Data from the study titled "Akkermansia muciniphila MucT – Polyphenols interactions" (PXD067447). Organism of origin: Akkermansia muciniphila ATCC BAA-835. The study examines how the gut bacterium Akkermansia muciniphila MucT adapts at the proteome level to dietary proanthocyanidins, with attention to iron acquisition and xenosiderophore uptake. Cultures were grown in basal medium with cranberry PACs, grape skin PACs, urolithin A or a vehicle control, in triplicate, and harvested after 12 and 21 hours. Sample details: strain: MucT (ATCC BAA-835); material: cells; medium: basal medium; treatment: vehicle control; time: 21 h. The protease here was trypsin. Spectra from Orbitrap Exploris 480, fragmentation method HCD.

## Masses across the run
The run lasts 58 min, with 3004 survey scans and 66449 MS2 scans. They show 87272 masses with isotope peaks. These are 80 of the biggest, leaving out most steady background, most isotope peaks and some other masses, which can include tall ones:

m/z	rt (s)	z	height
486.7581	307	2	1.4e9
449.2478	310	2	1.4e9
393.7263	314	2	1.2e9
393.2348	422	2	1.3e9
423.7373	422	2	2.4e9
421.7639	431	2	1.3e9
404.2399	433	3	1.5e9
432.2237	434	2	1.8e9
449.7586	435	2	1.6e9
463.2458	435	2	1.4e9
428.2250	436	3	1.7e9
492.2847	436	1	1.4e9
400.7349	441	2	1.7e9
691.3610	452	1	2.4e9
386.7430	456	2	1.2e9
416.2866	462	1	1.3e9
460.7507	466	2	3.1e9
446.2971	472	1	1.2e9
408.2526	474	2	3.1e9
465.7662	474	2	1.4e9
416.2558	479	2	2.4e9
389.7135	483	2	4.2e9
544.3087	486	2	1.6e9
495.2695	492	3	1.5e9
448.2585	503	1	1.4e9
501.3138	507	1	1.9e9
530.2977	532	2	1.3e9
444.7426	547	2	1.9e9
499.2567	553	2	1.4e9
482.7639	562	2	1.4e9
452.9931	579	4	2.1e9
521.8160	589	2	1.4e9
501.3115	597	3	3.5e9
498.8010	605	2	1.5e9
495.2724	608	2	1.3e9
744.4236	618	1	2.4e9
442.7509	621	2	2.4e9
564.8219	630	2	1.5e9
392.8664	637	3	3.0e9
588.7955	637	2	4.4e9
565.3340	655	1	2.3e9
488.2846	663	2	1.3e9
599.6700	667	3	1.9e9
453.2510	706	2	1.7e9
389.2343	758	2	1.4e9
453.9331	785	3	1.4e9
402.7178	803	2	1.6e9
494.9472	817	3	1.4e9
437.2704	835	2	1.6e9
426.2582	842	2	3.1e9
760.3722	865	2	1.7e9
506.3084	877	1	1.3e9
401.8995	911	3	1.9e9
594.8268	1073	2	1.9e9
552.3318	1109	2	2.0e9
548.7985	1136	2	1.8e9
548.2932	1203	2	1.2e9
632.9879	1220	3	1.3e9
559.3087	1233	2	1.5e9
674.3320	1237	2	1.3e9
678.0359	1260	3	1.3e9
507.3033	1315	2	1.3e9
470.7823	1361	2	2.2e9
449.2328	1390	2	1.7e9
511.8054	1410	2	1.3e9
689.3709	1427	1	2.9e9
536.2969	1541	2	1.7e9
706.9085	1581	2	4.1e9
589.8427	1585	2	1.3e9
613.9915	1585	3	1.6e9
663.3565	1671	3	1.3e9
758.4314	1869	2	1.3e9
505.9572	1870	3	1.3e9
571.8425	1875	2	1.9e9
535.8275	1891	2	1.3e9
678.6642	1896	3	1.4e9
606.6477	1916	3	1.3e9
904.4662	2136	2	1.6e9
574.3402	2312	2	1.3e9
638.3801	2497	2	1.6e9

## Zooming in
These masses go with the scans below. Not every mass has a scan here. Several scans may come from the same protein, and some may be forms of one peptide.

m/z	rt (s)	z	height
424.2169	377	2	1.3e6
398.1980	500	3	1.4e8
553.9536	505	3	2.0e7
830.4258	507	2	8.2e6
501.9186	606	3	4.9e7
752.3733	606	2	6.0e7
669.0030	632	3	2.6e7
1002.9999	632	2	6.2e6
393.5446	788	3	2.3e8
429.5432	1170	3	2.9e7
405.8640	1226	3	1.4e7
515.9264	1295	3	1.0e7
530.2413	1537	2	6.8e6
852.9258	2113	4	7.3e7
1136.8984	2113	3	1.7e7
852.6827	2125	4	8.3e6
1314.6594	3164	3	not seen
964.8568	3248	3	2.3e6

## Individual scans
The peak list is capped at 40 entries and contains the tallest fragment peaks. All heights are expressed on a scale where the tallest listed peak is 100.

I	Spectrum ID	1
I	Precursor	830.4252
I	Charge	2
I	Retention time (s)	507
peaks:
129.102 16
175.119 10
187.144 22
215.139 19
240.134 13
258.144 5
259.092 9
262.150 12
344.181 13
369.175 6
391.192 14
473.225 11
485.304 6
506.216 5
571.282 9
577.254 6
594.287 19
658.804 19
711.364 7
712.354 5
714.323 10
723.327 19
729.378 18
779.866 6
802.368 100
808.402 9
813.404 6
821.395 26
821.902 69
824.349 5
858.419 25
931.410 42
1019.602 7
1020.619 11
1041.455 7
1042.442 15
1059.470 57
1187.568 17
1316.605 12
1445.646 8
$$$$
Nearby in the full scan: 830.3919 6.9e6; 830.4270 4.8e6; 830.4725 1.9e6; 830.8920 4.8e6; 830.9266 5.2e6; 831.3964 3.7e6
Peptide: RNAETEKQALQSER, low
Marked peaks:
175.119: y1
391.192: y3
821.902: parent-NH3++
Probable second peptide in the scan: TLEEKQEPQADESR, 2+, precursor 830.39. Ions: b2 215.139, y2 262.150, b3 344.181, b4 473.225, y5 577.254, b6 729.378, y7 802.368, b7 858.419, y8 931.410, y9 1059.470, y10 1187.568, y11 1316.605, y12 1445.646

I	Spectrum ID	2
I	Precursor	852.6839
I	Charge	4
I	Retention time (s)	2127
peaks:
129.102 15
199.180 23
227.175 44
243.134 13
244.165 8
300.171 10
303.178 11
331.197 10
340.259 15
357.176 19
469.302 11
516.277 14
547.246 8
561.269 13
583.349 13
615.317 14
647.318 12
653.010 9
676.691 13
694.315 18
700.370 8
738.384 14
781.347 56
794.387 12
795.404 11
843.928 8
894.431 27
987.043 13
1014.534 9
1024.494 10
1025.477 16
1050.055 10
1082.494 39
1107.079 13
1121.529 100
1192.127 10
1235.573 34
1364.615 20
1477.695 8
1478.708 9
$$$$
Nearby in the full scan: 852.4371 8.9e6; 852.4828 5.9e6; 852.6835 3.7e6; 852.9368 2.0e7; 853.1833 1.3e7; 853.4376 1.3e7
Peptide: LWGEKPAIENPKDHVELAANLGMISFEDGAR, fairly high
Marked peaks:
303.178: y3
547.246: y5
694.315: y6
781.347: y7
894.431: y8
1025.477: y9
1082.494: y10
300.171: b2
615.317: b16+++
653.010: b17+++
1014.534: b18++
676.691: b18+++
1050.055: b19++
700.370: b19+++
1107.079: b20++
738.384: b20+++
1192.127: b22++
243.134: IE internal
357.176: IEN internal

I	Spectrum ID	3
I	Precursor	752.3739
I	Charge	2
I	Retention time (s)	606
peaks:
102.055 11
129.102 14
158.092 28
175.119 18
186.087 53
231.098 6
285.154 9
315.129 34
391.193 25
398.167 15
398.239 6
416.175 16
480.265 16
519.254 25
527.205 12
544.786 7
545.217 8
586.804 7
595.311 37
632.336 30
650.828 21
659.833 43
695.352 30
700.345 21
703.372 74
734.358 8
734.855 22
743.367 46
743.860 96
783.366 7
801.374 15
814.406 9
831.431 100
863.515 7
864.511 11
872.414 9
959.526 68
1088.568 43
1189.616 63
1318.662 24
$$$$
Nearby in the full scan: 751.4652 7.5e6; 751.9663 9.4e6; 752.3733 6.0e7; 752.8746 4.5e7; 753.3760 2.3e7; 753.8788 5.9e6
Peptide: NAETEKQALQSER, high
Marked peaks:
175.119: y1
391.193: y3
519.254: y4
632.336: y5
703.372: y6
831.431: y7
959.526: y8
480.265: y8++
1088.568: y9
544.786: y9++
1189.616: y10
595.311: y10++
1318.662: y11
659.833: y11++
695.352: y12++
186.087: b2
315.129: b3
416.175: b4
545.217: b5
801.374: b7
872.414: b8
814.406: y7-NH3
586.804: y10-NH3++
650.828: y11-H2O++
398.167: b4-H2O
527.205: b5-H2O
783.366: b7-H2O
158.092: a2
743.367: parent-H2O++
743.860: parent-NH3++
231.098: ET internal
102.055: immonium E

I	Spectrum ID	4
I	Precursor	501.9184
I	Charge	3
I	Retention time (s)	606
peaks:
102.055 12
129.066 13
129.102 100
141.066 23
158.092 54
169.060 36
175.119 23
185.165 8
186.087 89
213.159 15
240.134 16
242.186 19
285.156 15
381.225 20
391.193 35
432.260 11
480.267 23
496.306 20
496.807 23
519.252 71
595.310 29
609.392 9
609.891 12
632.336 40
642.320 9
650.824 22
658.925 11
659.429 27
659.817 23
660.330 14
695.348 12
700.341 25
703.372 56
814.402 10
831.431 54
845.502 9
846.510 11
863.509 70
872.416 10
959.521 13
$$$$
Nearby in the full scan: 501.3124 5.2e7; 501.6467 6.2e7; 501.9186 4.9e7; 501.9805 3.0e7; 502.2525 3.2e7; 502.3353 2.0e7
The same neutral mass as scan 3, at another charge and at about the same time. The peaks in common include that scan's y4, y5, y6, y7, y8, y8++, y10++ and y12++.
Peptide: NAETEKQALQSER, high
Marked peaks:
175.119: y1
391.193: y3
519.252: y4
632.336: y5
703.372: y6
831.431: y7
959.521: y8
480.267: y8++
595.310: y10++
695.348: y12++
186.087: b2
872.416: b8
814.402: y7-NH3
650.824: y11-H2O++
169.060: b2-NH3
158.092: a2
102.055: immonium E

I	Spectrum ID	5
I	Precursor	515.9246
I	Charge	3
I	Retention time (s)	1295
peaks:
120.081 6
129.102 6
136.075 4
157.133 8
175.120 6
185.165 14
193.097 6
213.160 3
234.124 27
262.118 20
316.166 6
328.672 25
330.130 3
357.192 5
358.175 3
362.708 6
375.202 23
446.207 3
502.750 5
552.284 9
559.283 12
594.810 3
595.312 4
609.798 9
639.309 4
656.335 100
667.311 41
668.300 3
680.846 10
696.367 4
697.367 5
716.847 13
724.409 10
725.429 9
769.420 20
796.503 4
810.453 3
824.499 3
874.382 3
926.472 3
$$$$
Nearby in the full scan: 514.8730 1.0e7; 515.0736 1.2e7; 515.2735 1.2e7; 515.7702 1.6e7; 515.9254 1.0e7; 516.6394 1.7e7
Peptide: LVDDVLAC[Propionamide]DEARR, very low
Marked peaks:
175.120: y1
446.207: y7++
502.750: y8++
552.284: y9++
609.798: y10++
667.311: y11++
716.847: y12++
213.160: b2
874.382: y7-NH3
185.165: a2
330.130: VDD internal

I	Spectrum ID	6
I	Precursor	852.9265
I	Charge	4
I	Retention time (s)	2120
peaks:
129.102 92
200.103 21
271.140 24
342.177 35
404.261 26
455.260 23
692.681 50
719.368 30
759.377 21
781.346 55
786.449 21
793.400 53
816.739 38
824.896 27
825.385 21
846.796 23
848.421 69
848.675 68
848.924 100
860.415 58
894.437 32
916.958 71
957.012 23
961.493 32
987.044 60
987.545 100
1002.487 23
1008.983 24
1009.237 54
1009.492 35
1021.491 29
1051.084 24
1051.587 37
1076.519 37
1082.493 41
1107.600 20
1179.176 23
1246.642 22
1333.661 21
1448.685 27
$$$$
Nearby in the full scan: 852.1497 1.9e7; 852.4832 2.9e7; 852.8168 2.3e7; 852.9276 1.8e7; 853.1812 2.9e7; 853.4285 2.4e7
Peptide: LWGEKPAIEN[Deamidated]PKDHVELAANLGMISFEDGAR, very low or LWGEKPAIENPKDHVELAAN[Deamidated]LGMISFEDGAR, very low
Localization is not certain.
Marked peaks for the first candidate:
781.346: y7
894.437: y8
1082.493: y10
848.421: parent-H2O++++
848.675: parent-NH3++++
848.924: parent-NH3++++ isotope

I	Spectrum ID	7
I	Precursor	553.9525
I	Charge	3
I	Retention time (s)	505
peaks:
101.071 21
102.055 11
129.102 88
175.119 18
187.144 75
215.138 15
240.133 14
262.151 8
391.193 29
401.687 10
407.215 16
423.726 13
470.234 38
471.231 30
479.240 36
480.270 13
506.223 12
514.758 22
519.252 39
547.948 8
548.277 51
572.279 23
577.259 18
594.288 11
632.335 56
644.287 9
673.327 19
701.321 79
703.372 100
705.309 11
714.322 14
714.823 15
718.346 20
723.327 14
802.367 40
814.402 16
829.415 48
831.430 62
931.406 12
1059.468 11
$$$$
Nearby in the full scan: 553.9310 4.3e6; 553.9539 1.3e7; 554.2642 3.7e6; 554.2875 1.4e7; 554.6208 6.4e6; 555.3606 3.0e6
Against scan 4, the neutral mass is about 156.10 Da heavier. Shared peaks include scan 4's y1, y3, y4, y5, y6, y7 and y8++.
Peptide: RNAETEKQALQSER, high
Marked peaks:
175.119: y1
391.193: y3
519.252: y4
632.335: y5
703.372: y6
831.430: y7
480.270: y8++
471.231: b4
572.279: b5
701.321: b6
829.415: b7
479.240: b8++
514.758: b9++
814.402: y7-NH3
407.215: y7-H2O++
470.234: b8-H2O++
673.327: a6
547.948: parent-H2O+++
548.277: parent-NH3+++
101.071: immonium Q
102.055: immonium E
Probable second peptide in the scan: TLEEKQEPQADESR, 3+, precursor 553.93. Ions: b2 215.138, y2 262.151, y4 506.223, y5 577.259, y7 802.367, y8 931.406, y9 1059.468

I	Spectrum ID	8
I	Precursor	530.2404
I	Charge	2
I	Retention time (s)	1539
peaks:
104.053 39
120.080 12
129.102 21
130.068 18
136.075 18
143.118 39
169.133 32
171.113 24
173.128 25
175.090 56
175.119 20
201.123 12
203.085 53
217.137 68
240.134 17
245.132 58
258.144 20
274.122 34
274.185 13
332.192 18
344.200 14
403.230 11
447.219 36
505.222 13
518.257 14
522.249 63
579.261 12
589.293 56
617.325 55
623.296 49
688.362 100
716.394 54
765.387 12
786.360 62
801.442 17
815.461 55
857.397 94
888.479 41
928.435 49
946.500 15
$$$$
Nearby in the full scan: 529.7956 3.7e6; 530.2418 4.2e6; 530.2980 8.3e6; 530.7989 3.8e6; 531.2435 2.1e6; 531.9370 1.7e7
Peptide: MAAYTPCFR, high
Marked peaks:
175.119: y1
522.249: y4
623.296: y5
786.360: y6
857.397: y7
928.435: y8
203.085: b2
274.122: b3
505.222: y4-NH3
175.090: a2
104.053: immonium M
120.080: immonium F
136.075: immonium Y
Probable second peptide in the scan: GLSIVADEVR, 2+, precursor 529.80. Ions: b2 171.113, b3 258.144, y2 274.185, y3 403.230, y4 518.257, y5 589.293, y6 688.362, y7 801.442, y8 888.479

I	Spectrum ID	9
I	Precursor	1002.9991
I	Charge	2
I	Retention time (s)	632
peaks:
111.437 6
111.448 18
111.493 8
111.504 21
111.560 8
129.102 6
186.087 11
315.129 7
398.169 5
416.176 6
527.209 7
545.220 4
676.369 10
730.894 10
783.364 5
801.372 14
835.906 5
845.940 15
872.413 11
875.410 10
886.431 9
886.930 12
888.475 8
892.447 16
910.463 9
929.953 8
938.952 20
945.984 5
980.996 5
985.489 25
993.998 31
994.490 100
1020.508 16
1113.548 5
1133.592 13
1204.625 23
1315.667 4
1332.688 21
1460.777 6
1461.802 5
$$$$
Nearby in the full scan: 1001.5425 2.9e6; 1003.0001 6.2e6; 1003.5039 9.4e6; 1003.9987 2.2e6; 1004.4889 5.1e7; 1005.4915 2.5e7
Against scan 4, the neutral mass is about 501.25 Da heavier. The peaks in common include scan 4's b2 and b8. Shifted by that mass: that scan's y1 to 676.369 (y6 here), y3 to 892.447 (y8 here), y4 to 1020.508 (y9 here), y5 to 1133.592 (y10 here), y6 to 1204.625 (y11 here).
Peptide: NAETEKQALQSERNATSK, high
Marked peaks:
676.369: y6
892.447: y8
1020.508: y9
1133.592: y10
1204.625: y11
1332.688: y12
1460.777: y13
730.894: y13++
845.940: y15++
910.463: y16++
945.984: y17++
186.087: b2
315.129: b3
416.176: b4
545.220: b5
801.372: b7
872.413: b8
985.489: b9
1113.548: b10
835.906: b15++
886.431: b16++
929.953: b17++
129.102: y1-H2O
875.410: y8-NH3
1315.667: y12-NH3
398.169: b4-H2O
527.209: b5-H2O
783.364: b7-H2O
993.998: parent-H2O++
994.490: parent-NH3++
886.930: b16++ isotope

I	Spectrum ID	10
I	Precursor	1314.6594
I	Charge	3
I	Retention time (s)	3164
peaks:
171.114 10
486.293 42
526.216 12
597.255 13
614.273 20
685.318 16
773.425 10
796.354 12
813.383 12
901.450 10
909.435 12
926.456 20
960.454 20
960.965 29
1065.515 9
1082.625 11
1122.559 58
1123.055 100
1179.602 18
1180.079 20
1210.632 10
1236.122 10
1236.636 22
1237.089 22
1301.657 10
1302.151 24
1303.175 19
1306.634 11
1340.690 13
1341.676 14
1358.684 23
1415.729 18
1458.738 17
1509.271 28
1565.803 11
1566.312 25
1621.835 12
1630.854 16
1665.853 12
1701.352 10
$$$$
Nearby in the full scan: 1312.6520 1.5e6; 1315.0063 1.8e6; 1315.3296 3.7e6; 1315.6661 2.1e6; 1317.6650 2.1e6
Peptide: VAEENAAQLTSLLMNIPNLPHLECPVGADETANPEIK, fairly high
Marked peaks:
486.293: y4
901.450: y8
960.454: y18++
1122.559: y21++
1236.122: y23++
171.114: b2
614.273: b6
685.318: b7
813.383: b8
926.456: b9
1340.690: b13
1301.657: b24++
1065.515: y20-NH3++
526.216: b5-NH3
597.255: b6-NH3
796.354: b8-NH3
909.435: b9-NH3
1341.676: b25-NH3++
1123.055: y21++ isotope
1302.151: b24++ isotope

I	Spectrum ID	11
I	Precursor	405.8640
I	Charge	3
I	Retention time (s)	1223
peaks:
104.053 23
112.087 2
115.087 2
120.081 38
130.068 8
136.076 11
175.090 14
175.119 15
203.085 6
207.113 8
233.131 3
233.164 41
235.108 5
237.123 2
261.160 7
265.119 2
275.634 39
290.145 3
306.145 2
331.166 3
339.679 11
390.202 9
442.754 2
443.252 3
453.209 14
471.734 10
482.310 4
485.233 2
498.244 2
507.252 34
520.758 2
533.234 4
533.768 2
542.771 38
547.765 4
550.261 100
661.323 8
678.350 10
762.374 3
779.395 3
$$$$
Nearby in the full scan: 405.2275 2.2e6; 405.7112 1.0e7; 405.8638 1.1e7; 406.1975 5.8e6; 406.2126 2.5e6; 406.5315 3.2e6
Compared with scan 8, this peptide measures about 156.10 Da heavier. The peaks in common include that scan's b2 and y1. Shifted by that mass: scan 8's y4 to 678.350 (y5 here), y5 to 779.395 (y6 here).
Peptide: MAAYTPCFRR, high
Marked peaks:
175.119: y1
678.350: y5
339.679: y5++
779.395: y6
390.202: y6++
471.734: y7++
507.252: y8++
542.771: y9++
203.085: b2
661.323: y5-NH3
331.166: y5-NH3++
762.374: y6-NH3
498.244: y8-H2O++
533.768: y9-H2O++
175.090: a2
207.113: AY-CO internal
235.108: AY internal
237.123: YT-CO internal
265.119: YT internal
306.145: AAY internal
104.053: immonium M
112.087: immonium R-NH3
120.081: immonium F
136.076: immonium Y

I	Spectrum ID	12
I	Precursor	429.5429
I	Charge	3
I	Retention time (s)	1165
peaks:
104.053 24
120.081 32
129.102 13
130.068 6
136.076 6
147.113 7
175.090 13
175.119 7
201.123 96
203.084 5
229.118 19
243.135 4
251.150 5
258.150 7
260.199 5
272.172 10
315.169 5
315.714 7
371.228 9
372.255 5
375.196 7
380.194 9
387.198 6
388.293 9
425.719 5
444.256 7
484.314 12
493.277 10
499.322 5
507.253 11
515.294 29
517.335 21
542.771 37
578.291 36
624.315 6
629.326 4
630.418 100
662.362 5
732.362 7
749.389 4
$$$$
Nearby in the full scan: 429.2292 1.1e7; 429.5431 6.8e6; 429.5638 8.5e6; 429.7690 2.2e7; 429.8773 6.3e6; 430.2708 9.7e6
Against scan 11, this peptide measures about 71.04 Da heavier. The peaks in common include that scan's b2 and y1. Shifted by that mass, divided by the ion's charge: that scan's y5 to 749.389, y5++ to 375.196, y6++ to 425.719, y7++ to 507.253, y8++ to 542.771.
Peptide: MAAYTPC[Propionamide]FRR, medium
Marked peaks:
175.119: y1
749.389: y5
375.196: y5++
425.719: y6++
507.253: y7++
542.771: y8++
578.291: y9++
203.084: b2
732.362: y5-NH3
175.090: a2
104.053: immonium M
120.081: immonium F
136.076: immonium Y

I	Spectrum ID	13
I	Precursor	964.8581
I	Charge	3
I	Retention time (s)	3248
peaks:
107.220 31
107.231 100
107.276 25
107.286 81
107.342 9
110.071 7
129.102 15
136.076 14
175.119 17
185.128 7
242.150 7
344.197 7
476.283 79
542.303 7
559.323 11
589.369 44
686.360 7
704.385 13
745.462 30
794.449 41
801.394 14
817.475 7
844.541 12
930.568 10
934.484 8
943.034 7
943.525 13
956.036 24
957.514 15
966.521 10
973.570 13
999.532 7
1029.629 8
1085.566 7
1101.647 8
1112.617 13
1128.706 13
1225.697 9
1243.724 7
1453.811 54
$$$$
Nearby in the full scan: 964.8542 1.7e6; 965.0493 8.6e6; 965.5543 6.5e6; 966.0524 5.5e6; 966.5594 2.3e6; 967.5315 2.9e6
Peptide: ALINFLLNTQTVENGYQEVGVPFVVK, fairly high
Marked peaks:
589.369: y5
745.462: y7
973.570: y9
185.128: b2
559.323: b5
129.102: y1-H2O
136.076: immonium Y
Probable second peptide in the scan: LVEMGRDVVILLDSLTR, 2+, precursor 965.05. Ions: y1 175.119, y4 476.283, b6 686.360, b7 801.394, y7 817.475, b9 999.532, y9 1029.629, b10 1112.617, b11 1225.697, y11 1243.724, b13 1453.811

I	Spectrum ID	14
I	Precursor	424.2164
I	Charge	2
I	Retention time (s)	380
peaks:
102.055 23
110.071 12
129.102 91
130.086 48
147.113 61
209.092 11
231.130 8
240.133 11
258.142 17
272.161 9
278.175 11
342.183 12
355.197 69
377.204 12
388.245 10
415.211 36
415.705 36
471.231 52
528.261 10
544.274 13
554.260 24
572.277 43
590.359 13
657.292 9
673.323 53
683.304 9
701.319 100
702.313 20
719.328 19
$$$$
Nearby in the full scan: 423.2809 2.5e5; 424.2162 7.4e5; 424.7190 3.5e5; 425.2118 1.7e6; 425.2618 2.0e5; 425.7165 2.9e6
Compared with scan 7, the neutral mass is about 812.42 Da lighter. Recurring here: scan 7's b4, b5 and b6.
Peptide: RNAETEK, fairly high
Marked peaks:
147.113: y1
377.204: y3
471.231: b4
572.277: b5
701.319: b6
129.102: y1-H2O
130.086: y1-NH3
258.142: y2-H2O
683.304: b6-H2O
673.323: a6
415.211: parent-H2O++
415.705: parent-NH3++
102.055: immonium E

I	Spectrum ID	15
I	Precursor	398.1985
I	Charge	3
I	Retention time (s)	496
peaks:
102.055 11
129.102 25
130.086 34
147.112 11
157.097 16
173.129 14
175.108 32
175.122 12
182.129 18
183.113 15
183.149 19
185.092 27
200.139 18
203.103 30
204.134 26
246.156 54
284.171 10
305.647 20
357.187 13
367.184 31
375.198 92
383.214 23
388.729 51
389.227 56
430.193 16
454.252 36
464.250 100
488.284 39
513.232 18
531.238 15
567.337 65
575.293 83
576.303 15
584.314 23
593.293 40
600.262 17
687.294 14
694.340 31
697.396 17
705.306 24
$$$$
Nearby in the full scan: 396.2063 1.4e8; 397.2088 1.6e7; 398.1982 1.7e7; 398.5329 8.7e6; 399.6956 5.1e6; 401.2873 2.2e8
Peptide: KGEDTSSIEAR, high
Marked peaks:
175.122: y1
246.156: y2
375.198: y3
488.284: y4
430.193: b4
531.238: b5
705.306: b7
357.187: y3-H2O
513.232: b5-H2O
600.262: b6-H2O
687.294: b7-H2O
102.055: immonium E

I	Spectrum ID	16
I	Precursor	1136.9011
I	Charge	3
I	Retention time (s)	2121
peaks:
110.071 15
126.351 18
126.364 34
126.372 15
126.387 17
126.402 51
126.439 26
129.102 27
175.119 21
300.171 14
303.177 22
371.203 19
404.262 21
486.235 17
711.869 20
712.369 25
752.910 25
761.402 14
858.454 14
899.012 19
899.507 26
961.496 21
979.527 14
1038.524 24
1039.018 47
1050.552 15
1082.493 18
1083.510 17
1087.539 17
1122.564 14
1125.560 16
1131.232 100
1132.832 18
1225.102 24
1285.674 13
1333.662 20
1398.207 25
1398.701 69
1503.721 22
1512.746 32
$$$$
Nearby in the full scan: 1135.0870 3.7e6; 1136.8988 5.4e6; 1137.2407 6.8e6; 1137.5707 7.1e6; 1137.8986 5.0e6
Peptide: LWGEKPAIEN[Deamidated]PKDHVELAANLGMISFEDGAR, low or LWGEKPAIENPKDHVELAAN[Deamidated]LGMISFEDGAR, very low
Localization is not certain.
Marked peaks for the first candidate:
175.119: y1
303.177: y3
1082.493: y10
1398.207: y26++
300.171: b2
486.235: b4
858.454: b15++
1050.552: b19++
1131.232: parent-NH3+++
110.071: immonium H
1398.701: y26++ isotope

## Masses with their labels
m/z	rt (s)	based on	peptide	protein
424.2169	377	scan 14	RNAETEK	serS
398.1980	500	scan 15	KGEDTSSIEAR	serS
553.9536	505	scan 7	RNAETEKQALQSER	serS
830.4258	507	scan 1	RNAETEKQALQSER (uncertain)	serS, if the peptide is right
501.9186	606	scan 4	NAETEKQALQSER	serS
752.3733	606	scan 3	NAETEKQALQSER	serS
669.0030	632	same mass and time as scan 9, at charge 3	NAETEKQALQSERNATSK	serS
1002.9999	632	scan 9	NAETEKQALQSERNATSK	serS
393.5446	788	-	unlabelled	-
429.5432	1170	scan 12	MAAYTPC[Propionamide]FRR (uncertain)	serS, if the peptide is right
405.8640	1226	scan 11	MAAYTPCFRR	serS
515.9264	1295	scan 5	LVDDVLAC[Propionamide]DEARR (only a guess)	serS, if the peptide is right
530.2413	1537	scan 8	MAAYTPCFR	serS
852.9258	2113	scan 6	LWGEKPAIEN[Deamidated]PKDHVELAANLGMISFEDGAR (only a guess)	serS, if the peptide is right
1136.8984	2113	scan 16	LWGEKPAIEN[Deamidated]PKDHVELAANLGMISFEDGAR (only a guess)	serS, if the peptide is right
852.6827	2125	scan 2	LWGEKPAIENPKDHVELAANLGMISFEDGAR	serS
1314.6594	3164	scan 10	VAEENAAQLTSLLMNIPNLPHLECPVGADETANPEIK	serS
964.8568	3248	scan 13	ALINFLLNTQTVENGYQEVGVPFVVK	serS

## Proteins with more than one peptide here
- Scans 2, 3, 4, 7, 8, 9, 10, 11, 13, 14 and 15: 10 peptides of Serine--tRNA ligase (serS, B2UPP6). These scans cover residues 40-58, 66-76, 90-157, 176-201 and 254-263 of its 426 residues. Scans 1, 5, 6, 12 and 16 may belong here too.